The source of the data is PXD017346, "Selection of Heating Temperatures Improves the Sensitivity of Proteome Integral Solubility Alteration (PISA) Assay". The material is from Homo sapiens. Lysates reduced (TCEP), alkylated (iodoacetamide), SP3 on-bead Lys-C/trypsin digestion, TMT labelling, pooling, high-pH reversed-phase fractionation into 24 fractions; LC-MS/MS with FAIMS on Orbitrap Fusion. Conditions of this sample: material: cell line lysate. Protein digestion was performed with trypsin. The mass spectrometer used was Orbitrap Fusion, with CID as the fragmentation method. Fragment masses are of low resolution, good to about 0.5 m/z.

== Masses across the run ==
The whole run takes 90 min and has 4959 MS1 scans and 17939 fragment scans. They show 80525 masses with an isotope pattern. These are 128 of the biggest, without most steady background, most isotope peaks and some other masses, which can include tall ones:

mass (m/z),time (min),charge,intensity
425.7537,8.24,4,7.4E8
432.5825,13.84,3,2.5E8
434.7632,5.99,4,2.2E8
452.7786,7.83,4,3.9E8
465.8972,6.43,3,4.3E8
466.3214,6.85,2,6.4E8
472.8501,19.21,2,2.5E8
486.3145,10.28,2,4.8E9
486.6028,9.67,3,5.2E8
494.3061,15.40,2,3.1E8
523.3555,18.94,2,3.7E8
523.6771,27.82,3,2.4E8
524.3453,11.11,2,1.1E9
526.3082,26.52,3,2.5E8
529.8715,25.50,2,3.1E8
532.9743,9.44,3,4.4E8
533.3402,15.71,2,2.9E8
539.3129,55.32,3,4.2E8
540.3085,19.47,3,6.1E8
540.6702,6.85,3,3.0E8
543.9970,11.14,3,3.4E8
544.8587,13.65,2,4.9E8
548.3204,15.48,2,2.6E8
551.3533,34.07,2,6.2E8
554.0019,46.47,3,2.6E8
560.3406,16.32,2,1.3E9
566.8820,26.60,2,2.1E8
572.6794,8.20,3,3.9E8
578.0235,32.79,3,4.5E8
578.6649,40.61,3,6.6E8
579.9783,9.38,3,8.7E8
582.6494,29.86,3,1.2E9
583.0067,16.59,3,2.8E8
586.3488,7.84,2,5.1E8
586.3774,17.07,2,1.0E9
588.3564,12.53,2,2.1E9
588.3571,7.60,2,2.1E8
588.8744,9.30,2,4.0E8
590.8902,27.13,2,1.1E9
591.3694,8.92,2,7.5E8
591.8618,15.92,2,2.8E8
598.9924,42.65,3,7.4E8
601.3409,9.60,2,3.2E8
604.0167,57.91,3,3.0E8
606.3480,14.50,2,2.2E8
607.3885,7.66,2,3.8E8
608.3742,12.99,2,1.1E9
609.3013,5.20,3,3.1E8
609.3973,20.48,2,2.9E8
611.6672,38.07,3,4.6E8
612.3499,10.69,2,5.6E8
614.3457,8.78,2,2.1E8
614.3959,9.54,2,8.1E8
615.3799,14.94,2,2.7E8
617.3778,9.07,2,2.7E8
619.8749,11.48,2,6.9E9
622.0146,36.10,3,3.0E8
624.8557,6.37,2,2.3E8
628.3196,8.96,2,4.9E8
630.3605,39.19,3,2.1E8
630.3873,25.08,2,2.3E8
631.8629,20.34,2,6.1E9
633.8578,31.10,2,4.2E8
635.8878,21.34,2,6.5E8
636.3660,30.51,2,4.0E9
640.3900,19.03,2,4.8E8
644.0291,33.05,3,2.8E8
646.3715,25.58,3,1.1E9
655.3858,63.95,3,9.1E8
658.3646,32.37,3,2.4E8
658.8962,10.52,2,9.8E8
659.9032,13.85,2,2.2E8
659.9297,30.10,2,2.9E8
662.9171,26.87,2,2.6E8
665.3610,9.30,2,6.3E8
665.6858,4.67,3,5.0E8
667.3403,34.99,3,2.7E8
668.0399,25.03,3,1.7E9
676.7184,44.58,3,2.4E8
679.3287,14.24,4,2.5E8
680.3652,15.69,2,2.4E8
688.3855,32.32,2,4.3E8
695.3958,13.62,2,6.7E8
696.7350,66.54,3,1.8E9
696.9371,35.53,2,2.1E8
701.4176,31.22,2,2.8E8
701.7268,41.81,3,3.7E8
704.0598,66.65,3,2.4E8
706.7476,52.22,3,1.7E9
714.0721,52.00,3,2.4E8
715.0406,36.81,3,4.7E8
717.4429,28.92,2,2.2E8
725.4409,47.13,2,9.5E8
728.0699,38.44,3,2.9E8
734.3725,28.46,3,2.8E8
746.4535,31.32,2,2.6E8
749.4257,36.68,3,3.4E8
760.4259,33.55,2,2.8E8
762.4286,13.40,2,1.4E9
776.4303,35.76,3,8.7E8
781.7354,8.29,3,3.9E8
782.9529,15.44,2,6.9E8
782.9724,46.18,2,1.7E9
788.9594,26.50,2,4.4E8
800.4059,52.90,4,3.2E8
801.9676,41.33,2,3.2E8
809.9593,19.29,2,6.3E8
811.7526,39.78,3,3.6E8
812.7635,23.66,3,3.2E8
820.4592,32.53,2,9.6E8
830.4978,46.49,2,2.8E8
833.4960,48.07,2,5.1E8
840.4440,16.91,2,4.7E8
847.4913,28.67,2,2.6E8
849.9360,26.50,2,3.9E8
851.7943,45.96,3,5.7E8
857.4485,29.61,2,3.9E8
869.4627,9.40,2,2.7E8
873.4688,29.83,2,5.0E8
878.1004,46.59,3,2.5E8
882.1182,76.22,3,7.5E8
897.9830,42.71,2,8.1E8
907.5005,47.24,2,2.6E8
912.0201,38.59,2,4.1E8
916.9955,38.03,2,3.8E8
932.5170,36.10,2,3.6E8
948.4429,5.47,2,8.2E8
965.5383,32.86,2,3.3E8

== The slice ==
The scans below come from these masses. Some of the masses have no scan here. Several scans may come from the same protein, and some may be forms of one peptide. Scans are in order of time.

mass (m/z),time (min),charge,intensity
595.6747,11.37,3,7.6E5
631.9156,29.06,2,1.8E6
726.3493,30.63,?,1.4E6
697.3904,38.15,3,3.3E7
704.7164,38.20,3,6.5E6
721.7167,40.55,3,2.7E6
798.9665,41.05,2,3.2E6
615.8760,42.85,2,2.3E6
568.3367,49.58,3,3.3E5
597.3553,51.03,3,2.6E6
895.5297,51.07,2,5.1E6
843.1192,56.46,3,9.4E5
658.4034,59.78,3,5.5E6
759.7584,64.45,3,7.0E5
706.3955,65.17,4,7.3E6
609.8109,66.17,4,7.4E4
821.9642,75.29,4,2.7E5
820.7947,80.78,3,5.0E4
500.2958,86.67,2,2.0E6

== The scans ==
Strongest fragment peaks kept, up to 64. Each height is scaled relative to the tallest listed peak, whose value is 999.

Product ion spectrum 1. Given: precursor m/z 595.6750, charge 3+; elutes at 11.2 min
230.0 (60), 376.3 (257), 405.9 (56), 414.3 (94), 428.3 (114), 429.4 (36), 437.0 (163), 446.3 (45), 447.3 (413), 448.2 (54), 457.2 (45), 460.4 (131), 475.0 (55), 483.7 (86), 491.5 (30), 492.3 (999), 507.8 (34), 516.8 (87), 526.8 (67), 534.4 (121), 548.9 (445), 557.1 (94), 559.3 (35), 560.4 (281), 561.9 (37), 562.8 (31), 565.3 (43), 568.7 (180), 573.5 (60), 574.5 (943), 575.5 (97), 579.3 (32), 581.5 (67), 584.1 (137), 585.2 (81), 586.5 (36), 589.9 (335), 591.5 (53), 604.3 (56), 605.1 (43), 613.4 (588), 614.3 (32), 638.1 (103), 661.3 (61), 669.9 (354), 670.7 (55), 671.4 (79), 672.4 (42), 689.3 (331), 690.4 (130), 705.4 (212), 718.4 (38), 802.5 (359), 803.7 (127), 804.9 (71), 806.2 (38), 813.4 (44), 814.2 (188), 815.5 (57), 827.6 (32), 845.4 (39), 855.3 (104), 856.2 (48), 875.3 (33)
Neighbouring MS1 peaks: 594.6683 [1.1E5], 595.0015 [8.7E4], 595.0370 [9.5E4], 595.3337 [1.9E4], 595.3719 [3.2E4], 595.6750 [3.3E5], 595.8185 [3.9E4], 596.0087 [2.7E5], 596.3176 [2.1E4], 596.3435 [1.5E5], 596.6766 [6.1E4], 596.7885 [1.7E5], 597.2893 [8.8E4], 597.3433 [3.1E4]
Proposed sequence: [TMT6plex]-LM[Oxidation]NNHQLELAK[TMT6plex]
Estimated confidence: 99%
Other candidates: none found
Fragment matches:
- y(1), 376.3
- y(2), 447.3
- y(3), 560.4
- y(4), 689.3
- y(5), 802.5
- y(7)^2, 534.4
- b(3), 604.3
- b(4), 718.4
- b(5), 855.3
- b(5)^2, 428.3
- b(6)^2, 492.3
- b(7)^2, 548.9
- b(8)^2, 613.4
- b(9)^2, 669.9
- b(10)^2, 705.4
- y(4)-18, 671.4
- precursor-18^3, 589.9
- y(2) M+1, 448.2
- y(5) M+1, 803.7
- b(5) M+1, 856.2

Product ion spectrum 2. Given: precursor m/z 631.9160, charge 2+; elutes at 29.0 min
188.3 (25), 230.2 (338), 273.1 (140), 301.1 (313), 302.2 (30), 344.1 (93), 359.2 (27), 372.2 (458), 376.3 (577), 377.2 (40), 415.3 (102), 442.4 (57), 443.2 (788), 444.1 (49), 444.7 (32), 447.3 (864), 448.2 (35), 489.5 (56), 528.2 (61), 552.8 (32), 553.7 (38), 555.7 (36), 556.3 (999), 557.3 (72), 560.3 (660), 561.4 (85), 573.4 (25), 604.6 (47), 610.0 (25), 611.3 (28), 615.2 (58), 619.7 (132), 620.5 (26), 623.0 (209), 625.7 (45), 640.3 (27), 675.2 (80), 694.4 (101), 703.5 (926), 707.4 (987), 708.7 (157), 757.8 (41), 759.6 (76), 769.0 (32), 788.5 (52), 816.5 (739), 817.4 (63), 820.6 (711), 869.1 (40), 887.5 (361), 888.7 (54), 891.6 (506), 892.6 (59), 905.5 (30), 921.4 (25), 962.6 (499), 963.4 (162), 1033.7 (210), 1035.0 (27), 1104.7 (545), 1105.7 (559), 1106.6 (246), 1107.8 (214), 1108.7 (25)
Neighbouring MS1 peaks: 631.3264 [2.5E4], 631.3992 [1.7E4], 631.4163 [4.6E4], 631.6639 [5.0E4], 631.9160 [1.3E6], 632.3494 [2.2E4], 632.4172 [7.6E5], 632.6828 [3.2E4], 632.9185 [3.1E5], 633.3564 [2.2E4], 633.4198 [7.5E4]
Proposed sequence: [TMT6plex]-AAALFIAK[TMT6plex]
Estimated confidence: 99%
Other candidates: none found
Fragment matches:
- y(1), 376.3
- y(2), 447.3
- y(3), 560.3
- y(4), 707.4
- y(5), 820.6
- y(6), 891.6
- y(7), 962.6
- b(1), 301.1
- b(2), 372.2
- b(3), 443.2
- b(4), 556.3
- b(5), 703.5
- b(6), 816.5
- b(7), 887.5
- y(1)-17, 359.2
- a(1), 273.1
- a(2), 344.1
- a(3), 415.3
- a(6), 788.5
- precursor-18^2, 623.0
- y(1) M+1, 377.2
- b(3) M+1, 444.1
- y(2) M+1, 448.2
- b(4) M+1, 557.3
- y(3) M+1, 561.4
- b(6) M+1, 817.4
- b(7) M+1, 888.7
- y(6) M+1, 892.6
- y(7) M+1, 963.4

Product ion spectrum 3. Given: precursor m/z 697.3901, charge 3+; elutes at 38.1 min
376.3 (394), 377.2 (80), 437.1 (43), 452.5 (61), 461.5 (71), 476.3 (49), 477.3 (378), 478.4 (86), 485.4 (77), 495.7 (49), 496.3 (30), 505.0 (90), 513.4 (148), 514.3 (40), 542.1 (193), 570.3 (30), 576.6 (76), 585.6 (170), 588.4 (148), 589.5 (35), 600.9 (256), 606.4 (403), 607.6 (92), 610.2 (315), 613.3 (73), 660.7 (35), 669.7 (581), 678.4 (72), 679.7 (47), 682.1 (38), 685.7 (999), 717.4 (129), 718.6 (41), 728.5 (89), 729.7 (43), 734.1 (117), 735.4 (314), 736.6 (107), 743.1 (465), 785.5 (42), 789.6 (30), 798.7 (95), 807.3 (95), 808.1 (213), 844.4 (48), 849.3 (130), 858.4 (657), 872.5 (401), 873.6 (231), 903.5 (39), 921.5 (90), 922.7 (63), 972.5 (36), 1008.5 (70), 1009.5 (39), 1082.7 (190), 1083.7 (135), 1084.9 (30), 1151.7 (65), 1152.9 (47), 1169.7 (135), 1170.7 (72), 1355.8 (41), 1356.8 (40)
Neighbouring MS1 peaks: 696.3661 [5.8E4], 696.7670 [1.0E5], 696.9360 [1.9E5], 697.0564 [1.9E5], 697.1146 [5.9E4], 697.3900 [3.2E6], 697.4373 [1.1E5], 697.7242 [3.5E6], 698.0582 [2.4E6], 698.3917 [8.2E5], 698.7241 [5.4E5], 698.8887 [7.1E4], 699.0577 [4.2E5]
Proposed sequence: [TMT6plex]-GLLSQGSPLSWEETK[TMT6plex]
Estimated confidence: 99%
Other candidates: none found
Fragment matches:
- y(1), 376.3
- y(2), 477.3
- y(3), 606.4
- y(4), 735.4
- y(5), 921.5
- y(6), 1008.5
- y(6)^2, 505.0
- y(8)^2, 610.2
- y(10)^2, 682.1
- y(12)^2, 789.6
- b(3), 513.4
- b(5), 728.5
- b(6), 785.5
- b(7), 872.5
- b(9), 1082.7
- b(9)^2, 542.1
- b(10), 1169.7
- b(10)^2, 585.6
- b(11), 1355.8
- b(11)^2, 678.4
- b(12)^2, 743.1
- b(13)^2, 807.3
- b(14)^2, 858.4
- y(3)-18, 588.4
- y(4)-18, 717.4
- y(5)-18, 903.5
- y(8)-18^2, 600.9
- b(8)-18^2, 476.3
- b(10)-18, 1151.7
- b(11)-18^2, 669.7
- b(12)-18^2, 734.1
- b(13)-18^2, 798.7
- y(1) M+1, 377.2
- y(2) M+1, 478.4
- b(3) M+1, 514.3
- y(3)-18 M+1, 589.5
- y(4)-18 M+1, 718.6
- y(4) M+1, 736.6
- b(7) M+1, 873.6
- y(5) M+1, 922.7
- y(6) M+1, 1009.5
- b(9) M+1, 1083.7
- b(10)-18 M+1, 1152.9
- b(10) M+1, 1170.7
- b(11) M+1, 1356.8

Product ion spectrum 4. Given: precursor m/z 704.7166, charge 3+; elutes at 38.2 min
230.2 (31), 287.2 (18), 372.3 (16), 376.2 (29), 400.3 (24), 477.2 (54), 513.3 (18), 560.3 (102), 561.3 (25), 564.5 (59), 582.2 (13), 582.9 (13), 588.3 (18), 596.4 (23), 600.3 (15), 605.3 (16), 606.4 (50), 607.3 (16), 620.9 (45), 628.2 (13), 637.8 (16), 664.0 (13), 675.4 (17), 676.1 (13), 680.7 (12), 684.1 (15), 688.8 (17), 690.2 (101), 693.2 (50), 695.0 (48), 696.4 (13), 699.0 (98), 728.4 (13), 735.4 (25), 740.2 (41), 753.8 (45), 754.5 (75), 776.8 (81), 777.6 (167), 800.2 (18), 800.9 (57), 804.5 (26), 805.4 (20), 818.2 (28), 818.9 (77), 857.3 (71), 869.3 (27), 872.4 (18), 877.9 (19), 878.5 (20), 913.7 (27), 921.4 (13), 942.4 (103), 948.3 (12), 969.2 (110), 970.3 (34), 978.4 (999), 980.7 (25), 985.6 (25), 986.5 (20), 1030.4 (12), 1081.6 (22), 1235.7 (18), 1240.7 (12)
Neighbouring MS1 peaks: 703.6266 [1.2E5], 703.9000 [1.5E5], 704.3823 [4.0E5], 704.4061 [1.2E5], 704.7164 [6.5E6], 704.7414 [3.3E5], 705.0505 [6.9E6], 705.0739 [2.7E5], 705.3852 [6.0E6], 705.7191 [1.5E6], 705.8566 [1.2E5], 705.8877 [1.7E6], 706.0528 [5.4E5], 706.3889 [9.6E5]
Proposed sequence: no confident match

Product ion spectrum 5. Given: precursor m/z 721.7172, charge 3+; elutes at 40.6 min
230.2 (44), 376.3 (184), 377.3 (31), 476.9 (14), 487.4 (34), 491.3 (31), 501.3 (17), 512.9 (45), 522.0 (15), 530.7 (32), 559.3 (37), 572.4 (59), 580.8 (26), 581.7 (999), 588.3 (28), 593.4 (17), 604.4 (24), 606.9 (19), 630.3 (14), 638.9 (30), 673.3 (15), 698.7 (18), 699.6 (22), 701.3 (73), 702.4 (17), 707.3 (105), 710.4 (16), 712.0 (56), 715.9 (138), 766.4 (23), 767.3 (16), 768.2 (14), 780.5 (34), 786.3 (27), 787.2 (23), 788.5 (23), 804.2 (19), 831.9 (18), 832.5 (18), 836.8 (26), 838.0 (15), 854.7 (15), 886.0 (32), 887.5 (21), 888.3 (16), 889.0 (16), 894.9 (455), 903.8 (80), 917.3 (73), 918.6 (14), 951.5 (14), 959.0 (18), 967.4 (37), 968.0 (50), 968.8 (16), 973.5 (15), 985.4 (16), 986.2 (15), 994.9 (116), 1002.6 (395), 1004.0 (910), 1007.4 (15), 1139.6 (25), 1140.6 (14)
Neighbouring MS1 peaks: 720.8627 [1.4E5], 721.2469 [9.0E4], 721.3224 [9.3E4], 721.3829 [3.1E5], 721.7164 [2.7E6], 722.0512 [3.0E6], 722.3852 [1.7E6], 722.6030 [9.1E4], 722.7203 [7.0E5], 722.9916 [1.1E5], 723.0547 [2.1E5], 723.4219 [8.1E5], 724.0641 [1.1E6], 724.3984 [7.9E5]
Proposed sequence: unknown

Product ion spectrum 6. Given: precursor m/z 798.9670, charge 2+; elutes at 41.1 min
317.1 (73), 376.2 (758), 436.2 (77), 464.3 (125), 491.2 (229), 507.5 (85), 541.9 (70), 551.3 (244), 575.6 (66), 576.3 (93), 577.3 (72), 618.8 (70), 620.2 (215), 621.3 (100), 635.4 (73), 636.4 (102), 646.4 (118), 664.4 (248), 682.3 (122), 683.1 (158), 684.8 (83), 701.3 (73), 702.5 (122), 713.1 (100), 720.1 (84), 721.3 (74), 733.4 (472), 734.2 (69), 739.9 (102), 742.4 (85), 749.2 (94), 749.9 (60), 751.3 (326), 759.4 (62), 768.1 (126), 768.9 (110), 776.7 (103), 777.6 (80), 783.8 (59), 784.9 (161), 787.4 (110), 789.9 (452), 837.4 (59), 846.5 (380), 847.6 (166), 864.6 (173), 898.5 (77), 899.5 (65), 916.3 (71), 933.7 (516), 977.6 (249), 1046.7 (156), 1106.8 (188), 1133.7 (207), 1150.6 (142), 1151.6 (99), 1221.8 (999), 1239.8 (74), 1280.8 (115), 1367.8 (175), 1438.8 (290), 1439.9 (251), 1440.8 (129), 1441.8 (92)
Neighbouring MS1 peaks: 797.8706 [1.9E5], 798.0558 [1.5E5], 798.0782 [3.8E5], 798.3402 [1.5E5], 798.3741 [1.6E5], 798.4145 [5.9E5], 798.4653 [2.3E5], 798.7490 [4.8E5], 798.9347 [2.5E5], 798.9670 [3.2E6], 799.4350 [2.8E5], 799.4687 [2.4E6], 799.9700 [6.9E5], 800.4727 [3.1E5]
Proposed sequence: [TMT6plex]-SFSISILEDK[TMT6plex]
Estimated confidence: 99%
Other candidates: none found
Fragment matches:
- y(1), 376.2
- y(2), 491.2
- y(3), 620.2
- y(4), 733.4
- y(5), 846.5
- y(6), 933.7
- y(7), 1046.7
- y(8), 1133.7
- y(9), 1280.8
- b(1), 317.1
- b(2), 464.3
- b(3), 551.3
- b(4), 664.4
- b(5), 751.3
- b(6), 864.6
- b(7), 977.6
- b(8), 1106.8
- b(9), 1221.8
- b(4)-18, 646.4
- a(2), 436.2
- a(4), 636.4
- precursor-18^2, 789.9
- y(3) M+1, 621.3
- y(4) M+1, 734.2
- y(5) M+1, 847.6

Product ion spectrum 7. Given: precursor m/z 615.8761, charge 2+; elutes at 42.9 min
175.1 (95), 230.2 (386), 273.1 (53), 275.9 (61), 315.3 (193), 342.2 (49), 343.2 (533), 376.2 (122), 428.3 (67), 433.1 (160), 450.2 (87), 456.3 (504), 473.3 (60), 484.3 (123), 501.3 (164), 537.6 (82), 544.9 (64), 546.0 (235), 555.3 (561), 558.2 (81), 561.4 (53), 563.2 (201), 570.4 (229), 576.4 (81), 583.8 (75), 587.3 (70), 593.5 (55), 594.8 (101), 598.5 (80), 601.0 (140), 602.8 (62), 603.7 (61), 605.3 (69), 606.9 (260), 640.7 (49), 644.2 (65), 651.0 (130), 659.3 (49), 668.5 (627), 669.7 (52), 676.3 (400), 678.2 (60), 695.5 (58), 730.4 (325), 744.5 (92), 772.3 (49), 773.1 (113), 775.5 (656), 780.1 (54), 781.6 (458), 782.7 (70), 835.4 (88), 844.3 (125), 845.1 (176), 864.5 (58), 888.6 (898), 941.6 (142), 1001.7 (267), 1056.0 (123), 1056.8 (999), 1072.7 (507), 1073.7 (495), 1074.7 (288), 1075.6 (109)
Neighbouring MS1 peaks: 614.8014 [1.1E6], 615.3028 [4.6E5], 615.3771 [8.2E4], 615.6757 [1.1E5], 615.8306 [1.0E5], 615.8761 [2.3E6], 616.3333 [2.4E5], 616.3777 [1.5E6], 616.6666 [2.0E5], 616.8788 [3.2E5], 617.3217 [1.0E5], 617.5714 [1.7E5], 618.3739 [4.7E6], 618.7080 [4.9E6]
Proposed sequence: [TMT6plex]-LLVLLC[Carbamidomethyl]DR
Estimated confidence: 99%
Other candidates: none found
Fragment matches:
- y(1), 175.1
- y(3), 450.2
- y(4), 563.2
- y(5), 676.3
- y(6), 775.5
- y(7), 888.6
- b(1), 343.2
- b(2), 456.3
- b(3), 555.3
- b(4), 668.5
- b(5), 781.6
- b(6), 941.6
- b(7), 1056.8
- y(3)-17, 433.1
- y(5)-17, 659.3
- a(1), 315.3
- a(2), 428.3
- precursor-18^2, 606.9
- b(4) M+1, 669.7
- b(5) M+1, 782.7

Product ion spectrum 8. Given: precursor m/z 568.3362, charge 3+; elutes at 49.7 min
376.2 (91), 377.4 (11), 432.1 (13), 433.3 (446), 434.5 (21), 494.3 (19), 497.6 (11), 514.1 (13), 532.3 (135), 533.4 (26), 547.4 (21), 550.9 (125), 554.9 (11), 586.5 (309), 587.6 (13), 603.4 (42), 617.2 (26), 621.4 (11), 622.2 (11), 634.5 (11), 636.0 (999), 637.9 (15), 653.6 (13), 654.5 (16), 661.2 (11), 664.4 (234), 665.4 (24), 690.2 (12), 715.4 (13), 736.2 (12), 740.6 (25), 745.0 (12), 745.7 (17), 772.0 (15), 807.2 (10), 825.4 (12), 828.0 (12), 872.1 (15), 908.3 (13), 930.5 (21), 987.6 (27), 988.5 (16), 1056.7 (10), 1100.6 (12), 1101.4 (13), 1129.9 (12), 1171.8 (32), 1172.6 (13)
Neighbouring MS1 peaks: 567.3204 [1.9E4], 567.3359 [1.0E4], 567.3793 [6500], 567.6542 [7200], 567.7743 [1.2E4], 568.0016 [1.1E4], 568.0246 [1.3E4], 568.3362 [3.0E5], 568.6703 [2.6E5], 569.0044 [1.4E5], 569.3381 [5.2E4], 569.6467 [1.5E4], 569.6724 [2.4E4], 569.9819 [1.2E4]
Proposed sequence: TIEC[Carbamidomethyl]ISLIGLAVGK[TMT6plex]
Estimated confidence: 99%
Other candidates: none found
Fragment matches:
- y(1), 376.2
- y(2), 433.3
- y(3), 532.3
- y(4), 603.4
- b(5), 617.2
- b(8), 930.5
- b(9), 987.6
- b(10)^2, 550.9
- b(11), 1171.8
- b(11)^2, 586.5
- b(12)^2, 636.0
- b(13)^2, 664.4
- y(1) M+1, 377.4
- y(2) M+1, 434.5
- y(3) M+1, 533.4
- b(9) M+1, 988.5
- b(11) M+1, 1172.6

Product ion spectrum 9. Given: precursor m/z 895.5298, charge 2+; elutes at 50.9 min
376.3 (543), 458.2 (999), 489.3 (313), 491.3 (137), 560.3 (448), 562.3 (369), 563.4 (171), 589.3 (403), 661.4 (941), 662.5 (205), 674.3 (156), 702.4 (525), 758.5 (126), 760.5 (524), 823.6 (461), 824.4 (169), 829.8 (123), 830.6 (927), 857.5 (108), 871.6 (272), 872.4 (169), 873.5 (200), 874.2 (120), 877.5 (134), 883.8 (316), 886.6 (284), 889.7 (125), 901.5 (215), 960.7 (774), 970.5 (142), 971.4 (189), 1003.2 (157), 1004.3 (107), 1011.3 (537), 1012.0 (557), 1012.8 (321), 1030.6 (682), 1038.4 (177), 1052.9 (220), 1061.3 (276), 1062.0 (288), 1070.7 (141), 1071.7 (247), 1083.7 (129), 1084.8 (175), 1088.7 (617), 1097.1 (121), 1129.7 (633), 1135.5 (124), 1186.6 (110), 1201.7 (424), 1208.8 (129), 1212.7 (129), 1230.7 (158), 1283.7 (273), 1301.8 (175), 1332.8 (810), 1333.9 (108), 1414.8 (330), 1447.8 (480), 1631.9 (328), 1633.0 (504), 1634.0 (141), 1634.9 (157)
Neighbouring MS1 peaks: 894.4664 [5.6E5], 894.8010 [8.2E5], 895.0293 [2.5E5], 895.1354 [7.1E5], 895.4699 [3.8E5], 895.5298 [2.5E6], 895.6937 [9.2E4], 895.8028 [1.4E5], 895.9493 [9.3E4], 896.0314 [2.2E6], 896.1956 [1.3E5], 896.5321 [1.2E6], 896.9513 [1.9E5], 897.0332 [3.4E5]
Proposed sequence: [TMT6plex]-IDMLQAEVTALK[TMT6plex]
Estimated confidence: 99%
Other candidates: none found
Fragment matches:
- y(1), 376.3
- y(2), 489.3
- y(3), 560.3
- y(4), 661.4
- y(5), 760.5
- y(6), 889.7
- y(7), 960.7
- y(8), 1088.7
- y(9), 1201.7
- y(10), 1332.8
- y(11), 1447.8
- b(2), 458.2
- b(3), 589.3
- b(4), 702.4
- b(5), 830.6
- b(6), 901.5
- b(7), 1030.6
- b(8), 1129.7
- b(9), 1230.7
- b(10), 1301.8
- b(11), 1414.8
- y(6)-18, 871.6
- y(8)-18, 1070.7
- y(8)-17, 1071.7
- b(9)-18, 1212.7
- b(10)-18, 1283.7
- a(6), 873.5
- precursor-18^2, 886.6
- y(4) M+1, 662.5
- y(6)-18 M+1, 872.4
- y(10) M+1, 1333.9

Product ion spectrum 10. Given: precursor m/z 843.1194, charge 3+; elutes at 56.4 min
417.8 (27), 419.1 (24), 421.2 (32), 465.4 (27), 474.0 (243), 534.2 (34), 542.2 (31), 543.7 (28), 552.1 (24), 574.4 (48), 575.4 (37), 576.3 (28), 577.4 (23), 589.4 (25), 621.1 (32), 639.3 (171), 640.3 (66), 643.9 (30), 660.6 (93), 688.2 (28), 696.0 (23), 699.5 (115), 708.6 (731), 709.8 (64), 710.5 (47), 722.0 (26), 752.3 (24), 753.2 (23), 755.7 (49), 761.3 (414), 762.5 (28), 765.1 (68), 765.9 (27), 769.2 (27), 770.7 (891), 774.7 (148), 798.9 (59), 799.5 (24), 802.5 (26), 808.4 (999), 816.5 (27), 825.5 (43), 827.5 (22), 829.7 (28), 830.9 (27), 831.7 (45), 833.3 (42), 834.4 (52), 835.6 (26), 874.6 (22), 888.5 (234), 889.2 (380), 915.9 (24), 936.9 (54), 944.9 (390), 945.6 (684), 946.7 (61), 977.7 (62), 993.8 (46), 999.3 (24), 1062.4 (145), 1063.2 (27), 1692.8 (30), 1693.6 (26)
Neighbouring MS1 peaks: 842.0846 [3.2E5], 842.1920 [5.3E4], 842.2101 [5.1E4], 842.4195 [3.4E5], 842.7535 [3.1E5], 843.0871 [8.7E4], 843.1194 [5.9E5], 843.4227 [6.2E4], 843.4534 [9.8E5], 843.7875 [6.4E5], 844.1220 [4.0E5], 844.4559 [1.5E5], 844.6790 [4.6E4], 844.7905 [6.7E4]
Proposed sequence: [TMT6plex]-FK[TMT6plex]PDC[Carbamidomethyl]VNVEEVLPHWLS
Estimated confidence: 99%
Other candidates: none found
Fragment matches:
- y(4), 542.2
- y(5), 639.3
- y(6), 752.3
- b(3), 831.7
- b(4)^2, 474.0
- b(7)^2, 660.6
- b(9)^2, 774.7
- b(12)^2, 944.9
- b(13)^2, 993.8
- b(14)^2, 1062.4
- b(14)^3, 708.6
- b(15)^3, 770.7
- b(16)^3, 808.4
- b(11)^2 or y(15)-18^2, 888.5
- y(5) M+1, 640.3

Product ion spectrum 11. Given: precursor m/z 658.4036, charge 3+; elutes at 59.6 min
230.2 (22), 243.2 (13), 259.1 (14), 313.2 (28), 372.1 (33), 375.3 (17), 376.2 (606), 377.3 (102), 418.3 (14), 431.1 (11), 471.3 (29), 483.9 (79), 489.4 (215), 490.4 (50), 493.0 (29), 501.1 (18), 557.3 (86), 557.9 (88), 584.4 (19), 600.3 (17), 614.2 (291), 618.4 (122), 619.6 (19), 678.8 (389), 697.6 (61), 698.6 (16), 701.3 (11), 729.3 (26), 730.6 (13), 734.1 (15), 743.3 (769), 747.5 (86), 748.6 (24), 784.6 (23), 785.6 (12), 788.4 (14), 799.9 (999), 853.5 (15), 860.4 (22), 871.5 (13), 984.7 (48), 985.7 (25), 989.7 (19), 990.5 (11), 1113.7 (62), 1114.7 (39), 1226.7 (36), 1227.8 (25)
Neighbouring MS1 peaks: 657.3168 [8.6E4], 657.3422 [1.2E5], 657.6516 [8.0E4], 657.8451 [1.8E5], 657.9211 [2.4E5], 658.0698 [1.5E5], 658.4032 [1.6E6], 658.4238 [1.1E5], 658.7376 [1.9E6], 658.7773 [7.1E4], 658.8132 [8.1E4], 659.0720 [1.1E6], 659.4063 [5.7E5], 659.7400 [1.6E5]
Proposed sequence: [TMT6plex]-GALLLSSIELEELK[TMT6plex]
Estimated confidence: 99%
Other candidates: none found
Fragment matches:
- y(1), 376.2
- y(2), 489.4
- y(3), 618.4
- y(4), 747.5
- y(5), 860.4
- b(3), 471.3
- b(4), 584.4
- b(5), 697.6
- b(6), 784.6
- b(8), 984.7
- b(8)^2, 493.0
- b(9), 1113.7
- b(9)^2, 557.3
- b(10), 1226.7
- b(10)^2, 614.2
- b(11)^2, 678.8
- b(12)^2, 743.3
- b(13)^2, 799.9
- b(8)-18^2, 483.9
- y(1) M+1, 377.3
- y(2) M+1, 490.4
- y(3) M+1, 619.6
- b(5) M+1, 698.6
- y(4) M+1, 748.6
- b(6) M+1, 785.6
- b(8) M+1, 985.7
- b(9) M+1, 1114.7
- b(10) M+1, 1227.8

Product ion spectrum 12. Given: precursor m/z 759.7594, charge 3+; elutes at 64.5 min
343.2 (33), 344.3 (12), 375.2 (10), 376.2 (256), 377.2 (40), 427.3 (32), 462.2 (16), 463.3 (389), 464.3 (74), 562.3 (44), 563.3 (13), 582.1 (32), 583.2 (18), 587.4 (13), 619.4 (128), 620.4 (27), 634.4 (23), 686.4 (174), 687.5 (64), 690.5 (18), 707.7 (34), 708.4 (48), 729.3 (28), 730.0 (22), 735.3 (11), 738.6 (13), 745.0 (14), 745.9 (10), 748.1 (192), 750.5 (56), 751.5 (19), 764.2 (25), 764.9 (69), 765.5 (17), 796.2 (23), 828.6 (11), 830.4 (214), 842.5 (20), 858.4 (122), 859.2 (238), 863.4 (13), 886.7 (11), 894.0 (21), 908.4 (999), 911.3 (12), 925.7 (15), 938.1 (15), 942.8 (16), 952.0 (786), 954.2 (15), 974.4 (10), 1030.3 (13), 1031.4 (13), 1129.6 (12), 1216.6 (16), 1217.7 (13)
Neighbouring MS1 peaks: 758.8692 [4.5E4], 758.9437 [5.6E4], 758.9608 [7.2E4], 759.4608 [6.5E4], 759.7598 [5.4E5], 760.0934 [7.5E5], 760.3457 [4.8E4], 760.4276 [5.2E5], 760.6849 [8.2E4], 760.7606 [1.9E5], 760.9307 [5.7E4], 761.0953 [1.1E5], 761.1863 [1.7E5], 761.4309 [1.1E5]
Proposed sequence: [TMT6plex]-LPFVPPEEEFIMGVSK[TMT6plex]
Estimated confidence: 99%
Other candidates: none found
Fragment matches:
- y(1), 376.2
- y(2), 463.3
- y(3), 562.3
- y(4), 619.4
- y(5), 750.5
- y(11)^2, 748.1
- b(1), 343.2
- b(4), 686.4
- b(9)^2, 634.4
- b(11)^2, 764.9
- b(12)^2, 830.4
- b(13)^2, 858.4
- b(14)^2, 908.4
- b(15)^2, 952.0
- y(1) M+1, 377.2
- y(2) M+1, 464.3
- y(3) M+1, 563.3
- y(4) M+1, 620.4
- b(4) M+1, 687.5
- y(5) M+1, 751.5

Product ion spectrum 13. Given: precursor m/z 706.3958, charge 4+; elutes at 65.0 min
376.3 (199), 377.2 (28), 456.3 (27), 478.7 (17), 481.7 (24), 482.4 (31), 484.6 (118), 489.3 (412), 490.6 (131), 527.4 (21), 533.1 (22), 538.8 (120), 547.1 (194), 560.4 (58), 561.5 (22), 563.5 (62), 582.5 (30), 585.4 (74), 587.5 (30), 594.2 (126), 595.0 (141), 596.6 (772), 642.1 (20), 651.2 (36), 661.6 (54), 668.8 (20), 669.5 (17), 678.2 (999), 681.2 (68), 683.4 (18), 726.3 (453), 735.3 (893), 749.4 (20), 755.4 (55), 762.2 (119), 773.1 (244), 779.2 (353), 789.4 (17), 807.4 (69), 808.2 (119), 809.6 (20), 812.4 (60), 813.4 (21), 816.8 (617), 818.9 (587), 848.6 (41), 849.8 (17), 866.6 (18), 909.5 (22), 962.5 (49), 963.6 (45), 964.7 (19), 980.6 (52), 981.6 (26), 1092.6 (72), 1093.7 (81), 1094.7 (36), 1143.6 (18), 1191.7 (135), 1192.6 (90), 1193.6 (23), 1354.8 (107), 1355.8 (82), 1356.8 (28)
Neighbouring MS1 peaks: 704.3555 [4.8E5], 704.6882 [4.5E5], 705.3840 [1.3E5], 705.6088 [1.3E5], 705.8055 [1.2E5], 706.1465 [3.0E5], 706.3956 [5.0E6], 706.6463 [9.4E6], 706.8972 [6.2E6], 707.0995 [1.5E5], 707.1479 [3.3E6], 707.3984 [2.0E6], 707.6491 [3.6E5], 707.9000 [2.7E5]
Proposed sequence: [TMT6plex]-LLSSAFDEVYPALPSDVQTAIK[TMT6plex]
Estimated confidence: 99%
Other candidates: none found
Fragment matches:
- y(1), 376.3
- y(2), 489.3
- y(3), 560.4
- y(4), 661.6
- y(9)^2, 594.2
- y(12)^2, 735.3
- y(13)^2, 816.8
- b(2), 456.3
- b(6), 848.6
- b(7), 963.6
- b(8), 1092.6
- b(8)^2, 547.1
- b(9), 1191.7
- b(9)^2, 596.6
- b(10), 1354.8
- b(11)^2, 726.3
- b(12)^2, 762.2
- b(13)^2, 818.9
- y(1) M+1, 377.2
- y(3) M+1, 561.5
- b(7) M+1, 964.7
- b(9) M+1, 1192.6
- b(10) M+1, 1355.8

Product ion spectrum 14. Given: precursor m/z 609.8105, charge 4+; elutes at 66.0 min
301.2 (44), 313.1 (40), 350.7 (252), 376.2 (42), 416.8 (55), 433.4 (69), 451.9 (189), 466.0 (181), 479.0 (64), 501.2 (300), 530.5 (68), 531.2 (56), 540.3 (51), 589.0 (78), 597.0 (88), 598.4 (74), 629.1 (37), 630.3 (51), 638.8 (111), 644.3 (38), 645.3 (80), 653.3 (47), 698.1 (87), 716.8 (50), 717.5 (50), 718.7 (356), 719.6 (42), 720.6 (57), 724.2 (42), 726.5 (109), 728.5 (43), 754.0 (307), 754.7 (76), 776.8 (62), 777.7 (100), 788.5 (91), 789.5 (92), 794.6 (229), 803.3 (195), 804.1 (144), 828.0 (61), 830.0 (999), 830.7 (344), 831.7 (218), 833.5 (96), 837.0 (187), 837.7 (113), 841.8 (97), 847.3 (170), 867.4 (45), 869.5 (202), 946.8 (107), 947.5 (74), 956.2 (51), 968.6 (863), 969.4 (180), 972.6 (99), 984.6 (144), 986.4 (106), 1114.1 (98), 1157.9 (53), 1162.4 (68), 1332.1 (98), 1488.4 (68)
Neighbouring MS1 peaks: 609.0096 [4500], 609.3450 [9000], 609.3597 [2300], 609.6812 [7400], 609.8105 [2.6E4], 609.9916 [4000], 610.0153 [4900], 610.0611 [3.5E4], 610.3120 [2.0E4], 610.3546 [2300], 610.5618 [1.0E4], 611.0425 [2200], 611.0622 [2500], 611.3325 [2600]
Proposed sequence: no confident match

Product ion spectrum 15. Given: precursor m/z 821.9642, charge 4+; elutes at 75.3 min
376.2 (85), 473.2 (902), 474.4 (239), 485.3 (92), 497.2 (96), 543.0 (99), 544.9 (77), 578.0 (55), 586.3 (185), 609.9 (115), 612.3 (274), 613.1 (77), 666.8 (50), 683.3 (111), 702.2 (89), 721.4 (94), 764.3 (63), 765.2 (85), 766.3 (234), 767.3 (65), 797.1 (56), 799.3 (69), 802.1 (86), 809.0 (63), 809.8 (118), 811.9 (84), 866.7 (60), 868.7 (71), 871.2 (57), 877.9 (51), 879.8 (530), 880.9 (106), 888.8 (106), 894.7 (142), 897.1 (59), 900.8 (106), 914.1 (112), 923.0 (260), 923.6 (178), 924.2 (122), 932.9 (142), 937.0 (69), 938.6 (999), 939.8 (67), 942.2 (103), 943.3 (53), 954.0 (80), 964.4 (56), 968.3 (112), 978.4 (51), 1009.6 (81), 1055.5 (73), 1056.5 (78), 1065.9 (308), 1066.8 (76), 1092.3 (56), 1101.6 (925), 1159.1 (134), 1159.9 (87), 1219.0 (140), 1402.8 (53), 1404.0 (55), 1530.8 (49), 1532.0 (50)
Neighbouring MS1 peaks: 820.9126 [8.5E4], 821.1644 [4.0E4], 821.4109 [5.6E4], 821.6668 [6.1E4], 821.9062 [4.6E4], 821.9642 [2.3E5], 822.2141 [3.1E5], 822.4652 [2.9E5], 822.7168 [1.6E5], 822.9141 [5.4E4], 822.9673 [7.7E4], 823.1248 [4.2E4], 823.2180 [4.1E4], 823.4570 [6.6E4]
Proposed sequence: [TMT6plex]-AIFFPAATGILAGANISGDLADPQSAIPK[TMT6plex]
Estimated confidence: 90%
Other candidates: none found
Fragment matches:
- y(1), 376.2
- y(2), 473.2
- y(3), 586.3
- y(7)^2, 485.3
- y(13)^2, 764.3
- y(15)^2, 877.9
- y(17)^2, 942.2
- b(10)^2, 609.9
- b(12), 1402.8
- b(14), 1530.8
- b(14)^2, 766.3
- b(16)^2, 879.8
- b(17)^2, 923.0
- b(20)^2, 1065.9
- b(22)^2, 1159.1
- y(14)-18^2, 811.9
- y(17)-18^2, 932.9
- b(20)-18^2, 1056.5
- y(2) M+1, 474.4
- b(12) M+1, 1404.0
- b(14) M+1, 1532.0

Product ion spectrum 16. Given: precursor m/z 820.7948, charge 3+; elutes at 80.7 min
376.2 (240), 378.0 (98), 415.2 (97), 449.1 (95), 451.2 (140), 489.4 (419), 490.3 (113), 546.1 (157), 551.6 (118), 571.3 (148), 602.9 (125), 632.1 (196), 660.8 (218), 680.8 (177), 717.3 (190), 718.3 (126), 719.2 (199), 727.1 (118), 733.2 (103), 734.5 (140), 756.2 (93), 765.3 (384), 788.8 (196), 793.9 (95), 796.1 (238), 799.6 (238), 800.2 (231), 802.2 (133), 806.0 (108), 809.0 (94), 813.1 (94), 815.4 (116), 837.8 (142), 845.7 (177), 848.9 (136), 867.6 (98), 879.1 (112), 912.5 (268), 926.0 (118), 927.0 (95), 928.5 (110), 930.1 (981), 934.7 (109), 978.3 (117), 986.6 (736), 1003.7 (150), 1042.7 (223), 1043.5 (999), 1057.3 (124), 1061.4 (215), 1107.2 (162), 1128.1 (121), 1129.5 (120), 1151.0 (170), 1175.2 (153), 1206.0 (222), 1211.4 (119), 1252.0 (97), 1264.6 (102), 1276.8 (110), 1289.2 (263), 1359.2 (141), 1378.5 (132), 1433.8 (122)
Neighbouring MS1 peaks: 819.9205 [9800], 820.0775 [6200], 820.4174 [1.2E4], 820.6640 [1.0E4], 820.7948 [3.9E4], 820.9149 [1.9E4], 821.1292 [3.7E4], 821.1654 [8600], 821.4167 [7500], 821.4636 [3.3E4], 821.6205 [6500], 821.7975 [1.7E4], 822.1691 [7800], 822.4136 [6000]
Proposed sequence: [TMT6plex]-TLDLIDEAYGLDFYILK[TMT6plex]
Estimated confidence: 90%
Other candidates: none found
Fragment matches:
- y(1), 376.2
- y(2), 489.4
- y(4), 765.3
- y(5), 912.5
- y(9)^2, 680.8
- b(10)^2, 660.8
- b(11), 1433.8
- b(11)^2, 717.3
- b(14)^2, 930.1
- b(15)^2, 986.6
- b(16)^2, 1043.5
- y(2) M+1, 490.3

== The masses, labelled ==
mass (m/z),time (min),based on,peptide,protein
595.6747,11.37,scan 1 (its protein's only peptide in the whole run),[TMT6plex]-LM[Oxidation]NNHQLELAK[TMT6plex],ALG13 (rests on one peptide)
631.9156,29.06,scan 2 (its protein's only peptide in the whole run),[TMT6plex]-AAALFIAK[TMT6plex],TPGS1 (rests on one peptide)
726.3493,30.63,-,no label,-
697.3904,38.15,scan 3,[TMT6plex]-GLLSQGSPLSWEETK[TMT6plex],GCLC
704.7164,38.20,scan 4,no label,-
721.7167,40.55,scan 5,no label,-
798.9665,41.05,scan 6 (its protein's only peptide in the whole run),[TMT6plex]-SFSISILEDK[TMT6plex],FRAS1 (rests on one peptide)
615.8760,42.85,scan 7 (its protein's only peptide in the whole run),[TMT6plex]-LLVLLC[Carbamidomethyl]DR,JAG2 (rests on one peptide)
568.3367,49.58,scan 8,TIEC[Carbamidomethyl]ISLIGLAVGK[TMT6plex],IPO5
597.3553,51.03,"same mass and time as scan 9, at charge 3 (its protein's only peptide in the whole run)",[TMT6plex]-IDMLQAEVTALK[TMT6plex],RAB3IL1 (rests on one peptide)
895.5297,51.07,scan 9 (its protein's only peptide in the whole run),[TMT6plex]-IDMLQAEVTALK[TMT6plex],RAB3IL1 (rests on one peptide)
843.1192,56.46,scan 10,[TMT6plex]-FK[TMT6plex]PDC[Carbamidomethyl]VNVEEVLPHWLS,IPO5
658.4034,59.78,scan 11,[TMT6plex]-GALLLSSIELEELK[TMT6plex],GOLGB1
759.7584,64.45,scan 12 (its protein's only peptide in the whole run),[TMT6plex]-LPFVPPEEEFIMGVSK[TMT6plex],ITGB1BP1 (rests on one peptide)
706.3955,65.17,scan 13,[TMT6plex]-LLSSAFDEVYPALPSDVQTAIK[TMT6plex],IPO5
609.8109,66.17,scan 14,no label,-
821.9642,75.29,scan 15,[TMT6plex]-AIFFPAATGILAGANISGDLADPQSAIPK[TMT6plex],SLC12A2
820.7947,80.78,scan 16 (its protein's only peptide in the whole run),[TMT6plex]-TLDLIDEAYGLDFYILK[TMT6plex],MRPL28 (rests on one peptide)
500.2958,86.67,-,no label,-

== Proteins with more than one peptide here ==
- Scans 8, 10 and 13: 3 peptides of Importin-5 (IPO5, O00410). These scans cover residues 69-90, 557-570 and 982-998 of its 1097 residues.